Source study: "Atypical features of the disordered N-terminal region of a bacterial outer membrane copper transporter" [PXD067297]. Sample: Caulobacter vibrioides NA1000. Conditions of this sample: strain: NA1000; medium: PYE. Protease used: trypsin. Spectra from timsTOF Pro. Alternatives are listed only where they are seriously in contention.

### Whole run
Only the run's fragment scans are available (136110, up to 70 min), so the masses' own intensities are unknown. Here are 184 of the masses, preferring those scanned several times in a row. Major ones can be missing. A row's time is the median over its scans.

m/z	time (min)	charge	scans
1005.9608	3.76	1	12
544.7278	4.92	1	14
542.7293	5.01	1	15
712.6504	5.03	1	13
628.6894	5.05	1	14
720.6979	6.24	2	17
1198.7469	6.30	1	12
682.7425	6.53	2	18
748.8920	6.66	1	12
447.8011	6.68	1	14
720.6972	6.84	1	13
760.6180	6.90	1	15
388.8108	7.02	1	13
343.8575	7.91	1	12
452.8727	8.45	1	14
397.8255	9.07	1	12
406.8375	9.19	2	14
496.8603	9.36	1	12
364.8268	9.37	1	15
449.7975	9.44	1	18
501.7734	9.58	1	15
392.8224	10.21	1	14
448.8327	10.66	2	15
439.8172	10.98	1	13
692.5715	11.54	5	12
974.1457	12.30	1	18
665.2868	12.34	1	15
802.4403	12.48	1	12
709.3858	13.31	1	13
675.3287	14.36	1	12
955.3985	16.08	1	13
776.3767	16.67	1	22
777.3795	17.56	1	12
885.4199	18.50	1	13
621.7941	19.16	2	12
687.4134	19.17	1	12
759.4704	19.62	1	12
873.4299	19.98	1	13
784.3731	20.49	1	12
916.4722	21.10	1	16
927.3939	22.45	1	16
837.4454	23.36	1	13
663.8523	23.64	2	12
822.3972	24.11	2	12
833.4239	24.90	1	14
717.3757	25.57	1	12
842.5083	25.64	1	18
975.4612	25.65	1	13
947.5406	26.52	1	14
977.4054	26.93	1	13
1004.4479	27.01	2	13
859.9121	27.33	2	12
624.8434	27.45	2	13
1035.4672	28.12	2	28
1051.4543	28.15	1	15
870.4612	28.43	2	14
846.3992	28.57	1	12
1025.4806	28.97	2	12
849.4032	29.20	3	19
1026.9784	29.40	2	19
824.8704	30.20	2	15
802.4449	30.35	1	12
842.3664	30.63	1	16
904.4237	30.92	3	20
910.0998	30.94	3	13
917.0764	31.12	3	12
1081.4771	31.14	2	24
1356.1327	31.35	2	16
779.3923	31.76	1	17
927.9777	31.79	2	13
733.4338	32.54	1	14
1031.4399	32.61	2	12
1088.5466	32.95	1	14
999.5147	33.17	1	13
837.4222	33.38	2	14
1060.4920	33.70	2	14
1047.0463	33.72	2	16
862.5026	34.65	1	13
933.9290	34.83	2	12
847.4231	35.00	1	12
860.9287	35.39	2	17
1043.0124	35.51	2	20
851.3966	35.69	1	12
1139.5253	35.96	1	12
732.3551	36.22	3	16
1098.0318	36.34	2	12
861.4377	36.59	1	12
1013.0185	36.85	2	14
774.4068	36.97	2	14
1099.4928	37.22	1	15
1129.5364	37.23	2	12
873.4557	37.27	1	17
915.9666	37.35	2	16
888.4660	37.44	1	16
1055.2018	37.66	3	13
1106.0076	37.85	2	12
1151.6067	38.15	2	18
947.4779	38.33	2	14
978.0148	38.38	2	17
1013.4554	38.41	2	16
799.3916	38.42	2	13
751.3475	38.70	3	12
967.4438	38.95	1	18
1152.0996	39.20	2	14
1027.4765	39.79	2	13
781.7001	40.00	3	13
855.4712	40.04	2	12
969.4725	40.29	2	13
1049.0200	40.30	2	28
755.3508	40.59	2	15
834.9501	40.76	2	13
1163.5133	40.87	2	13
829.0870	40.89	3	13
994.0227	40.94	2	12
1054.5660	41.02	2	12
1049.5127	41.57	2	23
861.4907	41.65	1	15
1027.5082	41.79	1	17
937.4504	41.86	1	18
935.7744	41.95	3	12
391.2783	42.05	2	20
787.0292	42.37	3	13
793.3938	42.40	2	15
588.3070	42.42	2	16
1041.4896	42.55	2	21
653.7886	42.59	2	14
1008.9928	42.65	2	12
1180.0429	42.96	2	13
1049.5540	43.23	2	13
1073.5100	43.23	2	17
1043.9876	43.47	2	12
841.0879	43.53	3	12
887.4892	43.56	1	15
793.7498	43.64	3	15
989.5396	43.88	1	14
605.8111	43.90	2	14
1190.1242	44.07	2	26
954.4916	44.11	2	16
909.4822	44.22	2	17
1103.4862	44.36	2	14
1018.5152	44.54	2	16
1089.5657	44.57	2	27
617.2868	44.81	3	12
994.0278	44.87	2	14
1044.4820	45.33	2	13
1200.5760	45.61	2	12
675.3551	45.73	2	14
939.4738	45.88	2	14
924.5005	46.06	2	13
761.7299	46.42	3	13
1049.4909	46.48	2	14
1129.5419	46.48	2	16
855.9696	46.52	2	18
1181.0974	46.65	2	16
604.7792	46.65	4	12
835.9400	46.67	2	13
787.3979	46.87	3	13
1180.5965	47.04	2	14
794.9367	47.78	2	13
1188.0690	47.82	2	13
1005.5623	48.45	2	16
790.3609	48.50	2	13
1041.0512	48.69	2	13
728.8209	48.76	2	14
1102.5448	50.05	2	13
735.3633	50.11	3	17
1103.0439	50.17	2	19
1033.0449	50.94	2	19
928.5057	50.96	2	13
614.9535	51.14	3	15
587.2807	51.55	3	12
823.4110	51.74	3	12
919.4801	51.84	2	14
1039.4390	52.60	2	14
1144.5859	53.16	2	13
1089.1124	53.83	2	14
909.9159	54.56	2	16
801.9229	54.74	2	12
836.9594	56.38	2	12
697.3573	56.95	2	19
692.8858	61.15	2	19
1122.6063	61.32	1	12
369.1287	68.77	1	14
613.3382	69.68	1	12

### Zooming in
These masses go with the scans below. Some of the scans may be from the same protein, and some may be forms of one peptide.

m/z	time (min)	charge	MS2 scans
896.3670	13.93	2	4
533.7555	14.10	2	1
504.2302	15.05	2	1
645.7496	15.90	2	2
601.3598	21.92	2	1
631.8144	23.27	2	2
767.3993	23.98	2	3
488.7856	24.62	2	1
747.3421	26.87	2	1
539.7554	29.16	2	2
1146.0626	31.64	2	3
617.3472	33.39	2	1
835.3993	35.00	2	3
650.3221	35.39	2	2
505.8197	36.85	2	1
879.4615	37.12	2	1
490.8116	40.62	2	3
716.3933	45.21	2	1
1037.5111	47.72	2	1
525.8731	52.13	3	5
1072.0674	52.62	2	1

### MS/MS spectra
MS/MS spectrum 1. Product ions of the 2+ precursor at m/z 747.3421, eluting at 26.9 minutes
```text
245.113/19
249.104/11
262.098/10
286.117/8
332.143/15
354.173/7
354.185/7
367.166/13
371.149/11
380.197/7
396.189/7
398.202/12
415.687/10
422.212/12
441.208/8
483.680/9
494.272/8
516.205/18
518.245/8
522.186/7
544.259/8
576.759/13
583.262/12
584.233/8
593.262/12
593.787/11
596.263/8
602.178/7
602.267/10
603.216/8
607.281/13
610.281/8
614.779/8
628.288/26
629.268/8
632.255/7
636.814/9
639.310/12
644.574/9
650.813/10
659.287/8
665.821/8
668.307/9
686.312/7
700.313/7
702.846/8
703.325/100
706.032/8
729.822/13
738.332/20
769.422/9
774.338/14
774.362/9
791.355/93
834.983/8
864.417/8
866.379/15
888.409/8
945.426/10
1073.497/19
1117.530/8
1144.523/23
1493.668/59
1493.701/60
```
Rank 1: DPSGASLYPGQATTE (99%)
Protein: N-formylglutamate deformylase (CCNA_01009, A0A0H3C694)
Assigned peaks: 249.104 y2, 332.143 y3-H2O, 610.281 b7-H2O, 628.288 b7, 703.325 y7, 738.332 p-H2O²⁺, 791.355 b8, 866.379 y8, 888.409 b9, 945.426 b10, 1073.497 b11, 1144.523 b12, 1493.668 p

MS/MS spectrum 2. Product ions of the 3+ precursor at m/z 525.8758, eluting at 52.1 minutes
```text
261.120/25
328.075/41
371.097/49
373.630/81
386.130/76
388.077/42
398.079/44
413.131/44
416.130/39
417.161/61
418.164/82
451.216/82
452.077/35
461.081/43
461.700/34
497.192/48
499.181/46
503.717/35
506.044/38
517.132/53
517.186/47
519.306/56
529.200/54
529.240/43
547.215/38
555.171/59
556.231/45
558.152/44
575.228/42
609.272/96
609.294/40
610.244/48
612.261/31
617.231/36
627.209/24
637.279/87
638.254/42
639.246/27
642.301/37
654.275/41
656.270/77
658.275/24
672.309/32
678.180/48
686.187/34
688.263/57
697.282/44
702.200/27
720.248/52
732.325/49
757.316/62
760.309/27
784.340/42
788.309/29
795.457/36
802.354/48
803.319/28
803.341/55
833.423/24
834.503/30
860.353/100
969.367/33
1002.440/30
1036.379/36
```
Rank 1: no confident match

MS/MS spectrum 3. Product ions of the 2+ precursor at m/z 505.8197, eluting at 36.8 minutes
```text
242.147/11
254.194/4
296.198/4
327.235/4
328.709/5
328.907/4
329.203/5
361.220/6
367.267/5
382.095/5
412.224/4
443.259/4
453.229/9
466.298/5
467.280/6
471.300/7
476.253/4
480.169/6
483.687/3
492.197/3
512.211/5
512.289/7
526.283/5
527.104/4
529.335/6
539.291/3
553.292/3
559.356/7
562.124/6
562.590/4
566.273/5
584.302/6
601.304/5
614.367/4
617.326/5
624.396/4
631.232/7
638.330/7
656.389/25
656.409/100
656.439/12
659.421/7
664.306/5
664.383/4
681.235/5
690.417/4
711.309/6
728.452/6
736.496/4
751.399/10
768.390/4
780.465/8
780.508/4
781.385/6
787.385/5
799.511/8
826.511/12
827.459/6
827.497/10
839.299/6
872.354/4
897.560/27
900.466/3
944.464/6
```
Rank 1: LAGLPVVVSR (99%)
Protein: Feruloyl-CoA synthetase (CCNA_00395, A0A0H3C4G9)
Assigned peaks: 242.147 b3, 296.198 PVV internal, 328.709 y6²⁺, 361.220 y3, 443.259 y4-NH3, 559.356 y5, 656.409 y6, 826.511 y8, 897.560 y9

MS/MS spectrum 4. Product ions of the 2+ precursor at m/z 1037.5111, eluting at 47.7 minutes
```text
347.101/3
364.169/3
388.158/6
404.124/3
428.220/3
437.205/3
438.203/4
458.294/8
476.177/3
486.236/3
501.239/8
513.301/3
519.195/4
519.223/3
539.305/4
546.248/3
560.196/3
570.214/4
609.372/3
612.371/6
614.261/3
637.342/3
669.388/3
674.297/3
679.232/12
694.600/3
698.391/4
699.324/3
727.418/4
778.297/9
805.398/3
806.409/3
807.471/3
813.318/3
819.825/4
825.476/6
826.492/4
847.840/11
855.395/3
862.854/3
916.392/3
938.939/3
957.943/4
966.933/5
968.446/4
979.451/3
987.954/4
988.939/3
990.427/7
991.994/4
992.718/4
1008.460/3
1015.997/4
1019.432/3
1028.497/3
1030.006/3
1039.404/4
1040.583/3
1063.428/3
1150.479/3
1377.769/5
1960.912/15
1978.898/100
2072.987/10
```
Rank 1: VAAVSAIGGVVSDAVVC(+57.02)GEGQE (90%)
Protein: Feruloyl-CoA synthetase (CCNA_00395, A0A0H3C4G9)
Assigned peaks: 519.195 y5, 612.371 b7, 669.388 b8, 679.232 y6, 778.297 y7, 807.471 b10-H2O, 825.476 b10, 1028.497 p-H2O²⁺, 1063.428 y10, 1377.769 b16-H2O

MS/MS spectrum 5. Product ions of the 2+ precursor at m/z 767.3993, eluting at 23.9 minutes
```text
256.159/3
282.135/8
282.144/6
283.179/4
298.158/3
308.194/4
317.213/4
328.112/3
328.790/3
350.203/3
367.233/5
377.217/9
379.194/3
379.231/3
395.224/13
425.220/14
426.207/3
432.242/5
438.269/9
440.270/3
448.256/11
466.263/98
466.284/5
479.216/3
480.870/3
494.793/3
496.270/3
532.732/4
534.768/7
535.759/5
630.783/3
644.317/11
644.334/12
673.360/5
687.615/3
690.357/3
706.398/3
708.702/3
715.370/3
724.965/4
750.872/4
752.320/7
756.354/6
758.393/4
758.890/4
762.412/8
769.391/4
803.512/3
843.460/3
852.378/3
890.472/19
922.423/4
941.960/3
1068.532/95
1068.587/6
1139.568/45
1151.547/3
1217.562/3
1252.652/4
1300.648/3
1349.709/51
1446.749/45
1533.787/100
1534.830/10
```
Rank 1: SPPLAPQAQPDDVAK (99%)
Protein: Feruloyl-CoA synthetase (CCNA_00395, A0A0H3C4G9)
Assigned peaks: 282.144 b3, 308.194 PPL internal, 317.213 y3, 328.112 PDD internal, 367.233 a4, 377.217 b4-H2O, 379.231 PPLA internal, 395.224 b4, 432.242 y4, 438.269 a5, 448.256 b5-H2O, 466.263 b5, 534.768 y10²⁺, 644.317 y6, 673.360 b7-H2O, 715.370 y14-NH3²⁺, 758.393 p-H2O²⁺, 758.890 p-NH3²⁺, 762.412 b8, 890.472 b9, 1068.532 y10, 1139.568 y11, 1217.562 b12, 1252.652 y12, 1349.709 y13, 1446.749 y14, 1533.787 p

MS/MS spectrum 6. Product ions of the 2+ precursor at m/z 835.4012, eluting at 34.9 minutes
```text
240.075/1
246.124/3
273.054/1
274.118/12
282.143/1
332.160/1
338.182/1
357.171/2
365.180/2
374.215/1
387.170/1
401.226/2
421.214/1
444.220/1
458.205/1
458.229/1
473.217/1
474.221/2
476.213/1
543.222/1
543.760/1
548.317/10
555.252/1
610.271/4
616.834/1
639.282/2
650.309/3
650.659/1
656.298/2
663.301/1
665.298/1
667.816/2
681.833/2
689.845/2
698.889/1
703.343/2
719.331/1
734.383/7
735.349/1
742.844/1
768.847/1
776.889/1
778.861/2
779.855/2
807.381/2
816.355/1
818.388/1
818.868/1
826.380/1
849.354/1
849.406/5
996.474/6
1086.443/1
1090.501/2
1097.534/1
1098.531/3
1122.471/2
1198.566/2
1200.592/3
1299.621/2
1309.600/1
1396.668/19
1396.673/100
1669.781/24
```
Rank 1: LC(+57.02)PTTTFDGEPLYR (99%)
Protein: N-formylglutamate deformylase (CCNA_01009, A0A0H3C694)
Assigned peaks: 246.124 a2, 274.118 b2, 338.182 y2, 548.317 y4, 555.252 b5-H2O, 650.309 y11²⁺, 656.298 b6-H2O, 689.845 y12-H2O²⁺, 734.383 y6, 778.861 y13²⁺, 826.380 p-H2O²⁺, 849.406 y7, 996.474 y8, 1097.534 y9, 1122.471 b10, 1198.566 y10, 1299.621 y11, 1396.673 y12, 1669.781 p

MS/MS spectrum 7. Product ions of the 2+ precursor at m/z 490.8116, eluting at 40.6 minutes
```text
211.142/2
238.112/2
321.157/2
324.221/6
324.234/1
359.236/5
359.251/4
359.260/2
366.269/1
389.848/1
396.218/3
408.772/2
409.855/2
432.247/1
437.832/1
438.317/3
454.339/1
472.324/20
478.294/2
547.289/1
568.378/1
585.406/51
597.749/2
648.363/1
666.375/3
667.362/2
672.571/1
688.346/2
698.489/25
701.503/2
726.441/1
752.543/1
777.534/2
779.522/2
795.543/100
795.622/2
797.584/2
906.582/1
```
Rank 1: GQPLLILAR (99%)
Protein: Feruloyl-CoA synthetase (CCNA_00395, A0A0H3C4G9)
Assigned peaks: 211.142 PL internal, 359.236 y3, 396.218 b4, 472.324 y4, 568.378 y5-NH3, 585.406 y5, 698.489 y6, 795.543 y7, 906.582 y8-NH3

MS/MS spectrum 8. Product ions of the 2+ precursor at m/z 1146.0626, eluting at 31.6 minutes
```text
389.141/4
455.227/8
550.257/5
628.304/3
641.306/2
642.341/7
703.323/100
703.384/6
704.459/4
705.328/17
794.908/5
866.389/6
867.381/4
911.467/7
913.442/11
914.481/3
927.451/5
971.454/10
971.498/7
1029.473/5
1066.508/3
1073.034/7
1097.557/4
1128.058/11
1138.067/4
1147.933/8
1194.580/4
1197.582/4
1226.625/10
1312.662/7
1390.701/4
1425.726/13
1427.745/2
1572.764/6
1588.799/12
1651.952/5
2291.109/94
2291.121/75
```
Compared with scan 1, the neutral mass is about 797.44 Da heavier. The peaks in common include that scan's y7 and y8. Shifted by that mass: that scan's b7 to 1425.726 (b14 here), b8 to 1588.799 (b15 here).
Rank 1: TVIDVNRDPSGASLYPGQATTE (90%)
Protein: N-formylglutamate deformylase (CCNA_01009, A0A0H3C694)
Assigned peaks: 455.227 PGQAT internal, 642.341 b6, 703.323 y7, 794.908 b15²⁺, 866.389 y8, 927.451 b18-NH3²⁺, 971.498 b19²⁺, 1066.508 y10, 1097.557 b10, 1194.580 y12, 1312.662 b13, 1425.726 b14, 1588.799 b15, 2291.121 p

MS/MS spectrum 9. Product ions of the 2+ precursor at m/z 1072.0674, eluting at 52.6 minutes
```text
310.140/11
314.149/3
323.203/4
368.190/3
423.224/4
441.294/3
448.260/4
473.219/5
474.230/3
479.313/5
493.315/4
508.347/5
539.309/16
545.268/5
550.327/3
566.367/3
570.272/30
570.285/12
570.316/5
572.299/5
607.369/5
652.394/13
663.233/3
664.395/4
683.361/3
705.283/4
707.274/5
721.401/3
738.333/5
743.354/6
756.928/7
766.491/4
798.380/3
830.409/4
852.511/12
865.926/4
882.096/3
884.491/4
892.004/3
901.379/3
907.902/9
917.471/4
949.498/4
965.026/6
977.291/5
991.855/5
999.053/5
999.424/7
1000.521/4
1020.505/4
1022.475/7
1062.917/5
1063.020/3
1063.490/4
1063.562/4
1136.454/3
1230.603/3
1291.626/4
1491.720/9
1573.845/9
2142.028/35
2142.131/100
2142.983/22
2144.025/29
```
Rank 1: GSAPLIISLPHTGTDIPPDIE (90%)
Protein: N-formylglutamate deformylase (CCNA_01009, A0A0H3C694)
Assigned peaks: 310.140 PPD internal, 473.219 y4, 539.309 b6, 570.272 y5, 652.394 b7, 683.361 y6, 798.380 y7, 852.511 b9, 1491.720 y14, 1573.845 b16

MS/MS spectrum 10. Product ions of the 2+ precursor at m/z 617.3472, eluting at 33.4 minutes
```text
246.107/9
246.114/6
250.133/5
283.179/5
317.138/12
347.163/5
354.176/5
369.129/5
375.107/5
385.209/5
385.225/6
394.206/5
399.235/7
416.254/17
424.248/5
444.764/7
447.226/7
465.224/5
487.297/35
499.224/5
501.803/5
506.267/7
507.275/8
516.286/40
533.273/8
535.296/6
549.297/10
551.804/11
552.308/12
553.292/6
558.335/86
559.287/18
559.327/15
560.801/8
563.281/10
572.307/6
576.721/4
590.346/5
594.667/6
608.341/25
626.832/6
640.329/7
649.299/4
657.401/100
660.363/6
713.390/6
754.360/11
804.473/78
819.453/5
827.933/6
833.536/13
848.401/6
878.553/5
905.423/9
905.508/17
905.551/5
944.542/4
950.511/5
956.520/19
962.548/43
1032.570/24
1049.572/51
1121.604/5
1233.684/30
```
Rank 1: LASGTFVAAGALR (99%)
Protein: Feruloyl-CoA synthetase (CCNA_00395, A0A0H3C4G9)
Assigned peaks: 246.107 SGT internal, 399.235 y4-NH3, 416.254 y4, 487.297 y5, 516.286 y11-H2O²⁺, 551.804 y12-H2O²⁺, 552.308 y12-H2O²⁺ isotope, 558.335 y6, 559.287 b6-H2O, 560.801 y12²⁺, 608.341 p-H2O²⁺, 657.401 y7, 804.473 y8, 905.508 y9, 944.542 y10-H2O, 962.548 y10, 1049.572 y11, 1233.684 p

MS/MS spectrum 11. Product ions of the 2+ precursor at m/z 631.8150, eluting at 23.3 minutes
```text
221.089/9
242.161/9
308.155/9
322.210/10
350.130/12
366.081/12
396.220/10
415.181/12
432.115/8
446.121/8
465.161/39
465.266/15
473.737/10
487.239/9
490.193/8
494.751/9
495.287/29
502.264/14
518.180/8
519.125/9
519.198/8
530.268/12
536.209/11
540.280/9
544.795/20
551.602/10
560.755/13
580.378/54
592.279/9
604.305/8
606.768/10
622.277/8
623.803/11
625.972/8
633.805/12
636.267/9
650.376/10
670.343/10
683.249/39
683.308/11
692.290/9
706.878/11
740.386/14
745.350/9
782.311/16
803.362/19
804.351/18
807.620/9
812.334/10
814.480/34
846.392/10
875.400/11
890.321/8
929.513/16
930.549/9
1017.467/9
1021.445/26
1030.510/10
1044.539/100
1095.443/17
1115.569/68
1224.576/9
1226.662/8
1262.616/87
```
Rank 1: LKPAAVYADDAE (99%)
Protein: Feruloyl-CoA synthetase (CCNA_00395, A0A0H3C4G9)
Assigned peaks: 322.210 b3-NH3, 465.161 YADD internal, 465.266 b9²⁺, 502.264 PAAVY internal, 580.378 b6, 683.249 y6, 782.311 y7, 814.480 b8, 929.513 b9, 1021.445 y10, 1044.539 b10, 1115.569 b11, 1262.616 p

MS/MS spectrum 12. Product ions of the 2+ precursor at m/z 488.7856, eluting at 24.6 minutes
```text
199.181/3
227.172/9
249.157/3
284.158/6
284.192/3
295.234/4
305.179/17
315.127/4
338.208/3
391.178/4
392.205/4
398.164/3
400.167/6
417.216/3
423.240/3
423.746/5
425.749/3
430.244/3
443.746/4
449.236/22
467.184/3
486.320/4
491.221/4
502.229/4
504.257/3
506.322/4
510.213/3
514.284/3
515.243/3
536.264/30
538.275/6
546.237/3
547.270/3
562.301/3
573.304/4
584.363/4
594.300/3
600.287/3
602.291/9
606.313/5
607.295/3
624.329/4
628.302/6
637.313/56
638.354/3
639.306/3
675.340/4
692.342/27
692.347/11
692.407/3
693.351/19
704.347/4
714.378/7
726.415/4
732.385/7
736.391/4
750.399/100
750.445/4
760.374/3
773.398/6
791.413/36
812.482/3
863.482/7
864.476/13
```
Rank 1: LLLTSGSTGK (99%)
Protein: Feruloyl-CoA synthetase (CCNA_00395, A0A0H3C4G9)
Assigned peaks: 199.181 a2, 227.172 b2, 305.179 y3, 423.240 y9-H2O²⁺, 449.236 y5, 536.264 y6, 637.313 y7, 732.385 y8-H2O, 750.399 y8, 863.482 y9

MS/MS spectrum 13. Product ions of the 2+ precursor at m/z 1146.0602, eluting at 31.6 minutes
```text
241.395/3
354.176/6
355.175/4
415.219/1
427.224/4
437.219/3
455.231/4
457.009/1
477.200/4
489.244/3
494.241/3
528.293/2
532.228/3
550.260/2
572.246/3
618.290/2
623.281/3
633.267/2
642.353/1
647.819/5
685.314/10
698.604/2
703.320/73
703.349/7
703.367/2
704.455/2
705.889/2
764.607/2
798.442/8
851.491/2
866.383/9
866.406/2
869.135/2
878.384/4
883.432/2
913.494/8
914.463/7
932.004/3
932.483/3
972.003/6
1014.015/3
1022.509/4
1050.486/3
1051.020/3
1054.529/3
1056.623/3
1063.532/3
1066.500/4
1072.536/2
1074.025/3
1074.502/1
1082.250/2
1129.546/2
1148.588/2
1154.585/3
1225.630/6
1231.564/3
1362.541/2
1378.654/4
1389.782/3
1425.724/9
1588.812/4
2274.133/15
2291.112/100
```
The same precursor as scan 8 and at about the same time. Recurring here: that scan's b6, b14, b15, y7, y8 and y10.
Rank 1: TVIDVNRDPSGASLYPGQATTE (90%)
Protein: N-formylglutamate deformylase (CCNA_01009, A0A0H3C694)
Assigned peaks: 354.176 PGQA internal, 528.293 b5, 532.228 y5-NH3, 642.353 b6, 647.819 b13-H2O²⁺, 685.314 y7-H2O, 703.320 y7, 798.442 b7, 866.383 y8, 1063.532 b21-H2O²⁺, 1066.500 y10, 1072.536 b21²⁺, 1154.585 b11, 1225.630 b12, 1378.654 y14, 1425.724 b14, 1588.812 b15, 2291.112 p

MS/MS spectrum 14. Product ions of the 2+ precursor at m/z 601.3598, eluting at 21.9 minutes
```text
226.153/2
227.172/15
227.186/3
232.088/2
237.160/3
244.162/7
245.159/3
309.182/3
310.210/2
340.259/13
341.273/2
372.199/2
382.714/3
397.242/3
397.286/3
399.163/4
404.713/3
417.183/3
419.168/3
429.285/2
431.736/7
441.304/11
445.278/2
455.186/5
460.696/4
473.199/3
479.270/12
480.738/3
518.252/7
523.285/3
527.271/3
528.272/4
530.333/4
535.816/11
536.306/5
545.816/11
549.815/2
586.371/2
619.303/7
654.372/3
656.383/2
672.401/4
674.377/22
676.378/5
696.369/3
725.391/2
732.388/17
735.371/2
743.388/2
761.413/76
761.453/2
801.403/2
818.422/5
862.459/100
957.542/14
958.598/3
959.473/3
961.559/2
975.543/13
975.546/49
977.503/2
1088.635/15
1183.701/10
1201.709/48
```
Against scan 12, the neutral mass is about 225.15 Da heavier. The peaks in common include scan 12's b2. Moved by the same mass: that scan's y3 to 530.333 (y5 here), y5 to 674.377 (y7 here), y6 to 761.413 (y8 here), y7 to 862.459 (y9 here), y8 to 975.546 (y10 here).
Rank 1: LLLTSGSTGKPK (99%)
Protein: Feruloyl-CoA synthetase (CCNA_00395, A0A0H3C4G9)
Assigned peaks: 226.153 y2-H2O, 227.172 b2, 244.162 y2, 309.182 y6²⁺, 340.259 b3, 372.199 y8-H2O²⁺, 429.285 y4, 431.736 y9²⁺, 441.304 b4, 479.270 y10-H2O²⁺, 530.333 y5, 535.816 y11-H2O²⁺, 536.306 y11-NH3²⁺, 654.372 b7-H2O, 656.383 y7-H2O, 672.401 b7, 674.377 y7, 761.413 y8, 862.459 y9, 957.542 y10-H2O, 975.546 y10, 1088.635 y11, 1201.709 p

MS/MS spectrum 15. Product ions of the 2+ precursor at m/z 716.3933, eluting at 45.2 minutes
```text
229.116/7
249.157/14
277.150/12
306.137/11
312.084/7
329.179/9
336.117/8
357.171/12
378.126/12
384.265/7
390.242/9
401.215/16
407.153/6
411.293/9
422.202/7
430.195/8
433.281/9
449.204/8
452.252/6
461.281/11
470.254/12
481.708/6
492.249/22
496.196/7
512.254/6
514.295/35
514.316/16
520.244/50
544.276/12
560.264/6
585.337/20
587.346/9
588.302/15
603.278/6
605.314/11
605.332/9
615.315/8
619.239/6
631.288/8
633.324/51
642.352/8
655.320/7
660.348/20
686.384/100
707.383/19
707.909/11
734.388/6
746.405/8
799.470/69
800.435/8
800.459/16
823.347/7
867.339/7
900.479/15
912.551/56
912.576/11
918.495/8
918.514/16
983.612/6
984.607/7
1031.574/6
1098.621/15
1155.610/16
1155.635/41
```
Rank 1: LYGDAILTALPER (99%)
Protein: Endonuclease/exonuclease/phosphatase family protein (CCNA_00557, A0A0H3C408)
Assigned peaks: 249.157 a2, 277.150 b2, 336.117 YGD internal, 401.215 y3, 407.153 YGDA internal, 449.204 b4, 492.249 a5, 514.295 y4, 520.244 b5, 585.337 y5, 605.332 a6, 615.315 b6-H2O, 633.324 b6, 686.384 y6, 707.383 p-H2O²⁺, 746.405 b7, 799.470 y7, 900.479 b9-H2O, 912.551 y8, 918.495 b9, 1031.574 b10, 1098.621 y10, 1155.635 y11

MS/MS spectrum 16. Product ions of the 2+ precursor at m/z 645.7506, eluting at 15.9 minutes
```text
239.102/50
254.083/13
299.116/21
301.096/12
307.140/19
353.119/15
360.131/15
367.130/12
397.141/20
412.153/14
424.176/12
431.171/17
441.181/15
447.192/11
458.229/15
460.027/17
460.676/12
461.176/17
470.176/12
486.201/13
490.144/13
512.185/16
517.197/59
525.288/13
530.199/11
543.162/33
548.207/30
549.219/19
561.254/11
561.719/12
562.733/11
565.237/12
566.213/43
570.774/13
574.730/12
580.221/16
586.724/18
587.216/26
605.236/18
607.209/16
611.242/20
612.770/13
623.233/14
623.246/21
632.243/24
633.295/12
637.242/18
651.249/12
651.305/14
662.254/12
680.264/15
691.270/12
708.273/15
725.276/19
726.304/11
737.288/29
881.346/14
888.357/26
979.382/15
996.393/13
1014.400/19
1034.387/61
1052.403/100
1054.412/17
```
Rank 1: GGSGGSYGGGGSGGGYG (85%)
Protein: Keratin, type I cytoskeletal 9 (KRT9, P35527, Homo sapiens) (or a close relative), a common contaminant
Assigned peaks: 239.102 y2, 548.207 b7-H2O, 566.213 b7, 605.236 b8-H2O, 611.242 y8, 623.246 b8, 637.242 p-NH3²⁺, 662.254 b9-H2O, 680.264 b9, 725.276 y10, 737.288 b10, 881.346 b12, 888.357 y11, 1014.400 y13-H2O, 1034.387 b15-H2O, 1052.403 b15

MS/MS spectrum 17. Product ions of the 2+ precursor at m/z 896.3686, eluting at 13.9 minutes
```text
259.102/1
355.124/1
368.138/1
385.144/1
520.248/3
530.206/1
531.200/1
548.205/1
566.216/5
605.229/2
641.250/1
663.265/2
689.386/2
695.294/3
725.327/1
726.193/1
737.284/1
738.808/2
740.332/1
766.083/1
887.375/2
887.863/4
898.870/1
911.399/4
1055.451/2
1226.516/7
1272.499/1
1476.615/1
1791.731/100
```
Against scan 16, the neutral mass is about 501.24 Da heavier. Recurring here: scan 16's b7 and b10. Shifted by that mass: scan 16's y2 to 740.332 (y8 here), y10 to 1226.516 (y16 here).
Rank 1: GGSGGSYGGGGSGGGYGGGSGSR (90%)
Protein: Keratin, type I cytoskeletal 9 (KRT9, P35527, Homo sapiens) (or a close relative), a common contaminant
Assigned peaks: 259.102 b4, 385.144 b6-H2O, 520.248 y6, 548.205 b7-H2O, 566.216 b7, 605.229 b8-H2O, 695.294 y17²⁺, 737.284 b10, 738.808 y18²⁺, 740.332 y8, 887.863 p-NH3²⁺, 911.399 y11, 1055.451 y13, 1226.516 y16, 1272.499 b17, 1476.615 y18, 1791.731 p

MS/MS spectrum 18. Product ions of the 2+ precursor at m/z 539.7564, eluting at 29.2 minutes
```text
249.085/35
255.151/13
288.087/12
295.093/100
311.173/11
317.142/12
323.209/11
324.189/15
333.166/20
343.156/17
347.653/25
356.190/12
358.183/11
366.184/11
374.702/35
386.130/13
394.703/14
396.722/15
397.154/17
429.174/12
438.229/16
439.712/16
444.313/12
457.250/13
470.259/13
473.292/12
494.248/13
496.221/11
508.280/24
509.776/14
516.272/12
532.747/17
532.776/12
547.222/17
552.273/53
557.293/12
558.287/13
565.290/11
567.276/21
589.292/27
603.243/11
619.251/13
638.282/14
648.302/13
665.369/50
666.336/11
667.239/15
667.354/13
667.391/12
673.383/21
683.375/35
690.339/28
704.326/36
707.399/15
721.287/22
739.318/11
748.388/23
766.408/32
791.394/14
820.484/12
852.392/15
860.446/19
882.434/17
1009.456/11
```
Rank 1: QVLDNLTM(+15.99)E (55%)
Protein: Keratin, type I cytoskeletal 9 (KRT9, P35527, Homo sapiens) (or a close relative), a common contaminant, if the peptide is right
Assigned peaks: 295.093 y2, 323.209 b3-H2O, 324.189 b3-NH3, 438.229 b4-H2O, 552.273 b5-H2O, 665.369 b6-H2O, 666.336 b6-NH3, 683.375 b6, 766.408 b7-H2O

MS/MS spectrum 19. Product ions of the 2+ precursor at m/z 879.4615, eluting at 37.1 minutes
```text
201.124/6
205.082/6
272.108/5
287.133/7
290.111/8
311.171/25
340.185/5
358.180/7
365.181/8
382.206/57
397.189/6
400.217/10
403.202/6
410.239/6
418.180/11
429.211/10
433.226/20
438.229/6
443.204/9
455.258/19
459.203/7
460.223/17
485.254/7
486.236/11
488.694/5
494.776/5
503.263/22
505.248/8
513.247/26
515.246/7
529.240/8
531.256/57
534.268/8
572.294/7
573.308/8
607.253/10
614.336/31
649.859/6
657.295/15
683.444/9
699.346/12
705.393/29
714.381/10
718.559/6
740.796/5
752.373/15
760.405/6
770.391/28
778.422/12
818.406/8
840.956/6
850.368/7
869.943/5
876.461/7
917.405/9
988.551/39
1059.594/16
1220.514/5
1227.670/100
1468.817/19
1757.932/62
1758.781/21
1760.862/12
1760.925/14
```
Rank 1: AMSLGAPAAPVSPQYGLK (90%)
Protein: Feruloyl-CoA synthetase (CCNA_00395, A0A0H3C4G9)
Assigned peaks: 201.124 SL internal, 272.108 b3-H2O, 290.111 b3, 311.171 APAA internal, 403.202 b4, 460.223 b5, 494.776 y9²⁺, 503.263 a6, 513.247 b6-H2O, 531.256 b6, 614.336 y12²⁺, 649.859 y13²⁺, 699.346 b8, 705.393 y6, 752.373 b9-H2O, 770.391 b9, 778.422 y16²⁺, 988.551 y9, 1059.594 y10, 1227.670 y12, 1468.817 y15, 1757.932 p

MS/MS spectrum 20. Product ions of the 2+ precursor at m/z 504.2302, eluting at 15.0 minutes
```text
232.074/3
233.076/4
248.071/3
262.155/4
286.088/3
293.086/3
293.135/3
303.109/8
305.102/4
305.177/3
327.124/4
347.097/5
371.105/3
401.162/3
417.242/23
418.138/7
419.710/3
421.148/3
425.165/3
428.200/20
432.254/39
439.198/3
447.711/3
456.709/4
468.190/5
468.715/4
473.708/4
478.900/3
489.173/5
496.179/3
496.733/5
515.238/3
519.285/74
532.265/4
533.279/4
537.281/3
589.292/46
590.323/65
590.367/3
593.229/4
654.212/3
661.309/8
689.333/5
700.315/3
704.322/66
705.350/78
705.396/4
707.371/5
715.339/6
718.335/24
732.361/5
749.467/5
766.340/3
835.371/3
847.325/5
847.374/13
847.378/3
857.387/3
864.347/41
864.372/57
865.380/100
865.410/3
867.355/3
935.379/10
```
Rank 1: AAC(+57.02)DASGLSR (99%)
Protein: N-formylglutamate deformylase (CCNA_01009, A0A0H3C694)
Assigned peaks: 232.074 AC(+57.02) internal, 303.109 b3, 418.138 b4, 432.254 y4, 468.715 y9²⁺, 489.173 b5, 519.285 y5, 590.323 y6, 705.350 y7, 847.374 y8-H2O, 865.380 y8

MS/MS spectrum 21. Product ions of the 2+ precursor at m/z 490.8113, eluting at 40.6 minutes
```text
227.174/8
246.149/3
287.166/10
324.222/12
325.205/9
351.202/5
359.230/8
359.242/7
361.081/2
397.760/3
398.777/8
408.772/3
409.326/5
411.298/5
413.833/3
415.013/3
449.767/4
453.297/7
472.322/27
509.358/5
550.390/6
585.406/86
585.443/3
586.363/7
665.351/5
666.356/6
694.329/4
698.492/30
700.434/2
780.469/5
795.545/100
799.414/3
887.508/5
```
Same precursor as scan 7 and at about the same time. Shared peaks include scan 7's y3, y4, y5, y6 and y7.
Rank 1: GQPLLILAR (99%)
Protein: Feruloyl-CoA synthetase (CCNA_00395, A0A0H3C4G9)
Assigned peaks: 227.174 LL internal, 359.242 y3, 411.298 LILA internal, 472.322 y4, 585.406 y5, 698.492 y6, 795.545 y7

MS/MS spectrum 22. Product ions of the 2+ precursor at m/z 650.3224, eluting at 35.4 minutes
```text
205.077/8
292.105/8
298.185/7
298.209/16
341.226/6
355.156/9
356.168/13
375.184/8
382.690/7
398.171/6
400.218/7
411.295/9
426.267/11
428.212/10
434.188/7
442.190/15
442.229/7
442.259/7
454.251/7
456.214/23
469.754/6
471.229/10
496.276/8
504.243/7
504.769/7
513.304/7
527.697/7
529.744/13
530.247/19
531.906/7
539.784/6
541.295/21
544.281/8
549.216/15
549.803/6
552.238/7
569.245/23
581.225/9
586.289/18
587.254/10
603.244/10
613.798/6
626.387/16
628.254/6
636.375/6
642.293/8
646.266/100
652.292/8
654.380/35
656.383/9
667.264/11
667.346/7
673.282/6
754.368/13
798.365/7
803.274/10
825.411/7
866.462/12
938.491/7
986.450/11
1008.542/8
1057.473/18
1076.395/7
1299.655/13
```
Rank 1: ALILDGAPDAASGE (90%)
Protein: Feruloyl-CoA synthetase (CCNA_00395, A0A0H3C4G9)
Assigned peaks: 298.209 b3, 411.295 b4, 434.188 y5, 442.190 PDAAS internal, 549.216 y6, 626.387 a7, 628.254 y7-H2O, 636.375 b7-H2O, 646.266 y7, 654.380 b7, 866.462 b9, 1008.542 b11

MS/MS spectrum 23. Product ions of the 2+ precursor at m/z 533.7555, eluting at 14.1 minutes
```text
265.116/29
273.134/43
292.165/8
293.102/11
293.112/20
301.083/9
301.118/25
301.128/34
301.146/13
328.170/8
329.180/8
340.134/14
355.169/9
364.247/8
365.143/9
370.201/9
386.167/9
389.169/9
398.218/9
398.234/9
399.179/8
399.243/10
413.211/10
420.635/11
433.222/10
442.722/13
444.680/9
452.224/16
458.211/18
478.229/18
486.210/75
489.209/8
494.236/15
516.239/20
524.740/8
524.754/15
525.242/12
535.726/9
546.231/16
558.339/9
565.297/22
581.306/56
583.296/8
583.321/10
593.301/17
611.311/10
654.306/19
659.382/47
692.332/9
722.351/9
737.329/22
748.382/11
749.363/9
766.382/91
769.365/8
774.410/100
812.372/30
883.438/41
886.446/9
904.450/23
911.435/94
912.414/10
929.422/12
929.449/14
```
Rank 1: HYGQPATGVH (99%)
Protein: N-formylglutamate deformylase (CCNA_01009, A0A0H3C694)
Assigned peaks: 273.134 a2, 301.128 b2, 329.180 ATGV internal, 340.134 b3-H2O, 413.211 y4, 458.211 a4, 486.210 b4, 524.754 p-H2O²⁺, 525.242 p-NH3²⁺, 581.306 y6, 654.306 b6, 692.332 y7-NH3, 737.329 b7-H2O, 748.382 y8-H2O, 749.363 y8-NH3, 766.382 y8, 812.372 b8, 883.438 a9, 911.435 b9, 912.414 y9-NH3, 929.449 y9

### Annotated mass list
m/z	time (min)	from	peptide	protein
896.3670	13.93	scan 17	GGSGGSYGGGGSGGGYGGGSGSR	KRT9 of Homo sapiens (or a close relative), a contaminant
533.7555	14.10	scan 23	HYGQPATGVH	N-formylglutamate deformylase (A0A0H3C694)
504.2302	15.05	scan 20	AAC(+57.02)DASGLSR	N-formylglutamate deformylase (A0A0H3C694)
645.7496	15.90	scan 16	GGSGGSYGGGGSGGGYG	KRT9 of Homo sapiens (or a close relative), a contaminant
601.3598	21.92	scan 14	LLLTSGSTGKPK	Feruloyl-CoA synthetase (A0A0H3C4G9)
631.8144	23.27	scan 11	LKPAAVYADDAE	Feruloyl-CoA synthetase (A0A0H3C4G9)
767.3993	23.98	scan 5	SPPLAPQAQPDDVAK	Feruloyl-CoA synthetase (A0A0H3C4G9)
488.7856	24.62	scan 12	LLLTSGSTGK	Feruloyl-CoA synthetase (A0A0H3C4G9)
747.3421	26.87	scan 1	DPSGASLYPGQATTE	N-formylglutamate deformylase (A0A0H3C694)
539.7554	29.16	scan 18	QVLDNLTM(+15.99)E (uncertain)	KRT9 of Homo sapiens (or a close relative), a contaminant, if the peptide is right
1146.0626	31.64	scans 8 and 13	TVIDVNRDPSGASLYPGQATTE	N-formylglutamate deformylase (A0A0H3C694)
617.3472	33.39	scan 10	LASGTFVAAGALR	Feruloyl-CoA synthetase (A0A0H3C4G9)
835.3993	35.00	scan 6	LC(+57.02)PTTTFDGEPLYR	N-formylglutamate deformylase (A0A0H3C694)
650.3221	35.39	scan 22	ALILDGAPDAASGE	Feruloyl-CoA synthetase (A0A0H3C4G9)
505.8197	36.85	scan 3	LAGLPVVVSR	Feruloyl-CoA synthetase (A0A0H3C4G9)
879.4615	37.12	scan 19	AMSLGAPAAPVSPQYGLK	Feruloyl-CoA synthetase (A0A0H3C4G9)
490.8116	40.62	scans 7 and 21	GQPLLILAR	Feruloyl-CoA synthetase (A0A0H3C4G9)
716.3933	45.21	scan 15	LYGDAILTALPER	Endonuclease/exonuclease/phosphatase family protein (A0A0H3C408)
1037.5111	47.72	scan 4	VAAVSAIGGVVSDAVVC(+57.02)GEGQE	Feruloyl-CoA synthetase (A0A0H3C4G9)
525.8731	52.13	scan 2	not assigned	-
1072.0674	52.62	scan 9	GSAPLIISLPHTGTDIPPDIE	N-formylglutamate deformylase (A0A0H3C694)

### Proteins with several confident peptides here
- Scans 1, 6, 8, 9, 13, 20 and 23: 6 peptides of N-formylglutamate deformylase (CCNA_01009, A0A0H3C694). These scans cover residues 10-30, 69-104, 185-194 and 208-217 of its 271 residues.
- Scans 3, 4, 5, 7, 10, 11, 12, 14, 19, 21 and 22: 10 peptides of Feruloyl-CoA synthetase (CCNA_00395, A0A0H3C4G9). These scans cover residues 97-105, 117-134, 148-159, 170-179, 194-220, 467-501 and 548-561 of its 596 residues.
- Scans 16 and 17: 2 peptides of Keratin, type I cytoskeletal 9 (KRT9, P35527, Homo sapiens), a common contaminant. These scans cover residues 491-513 of its 623 residues. Scan 18 may belong here too.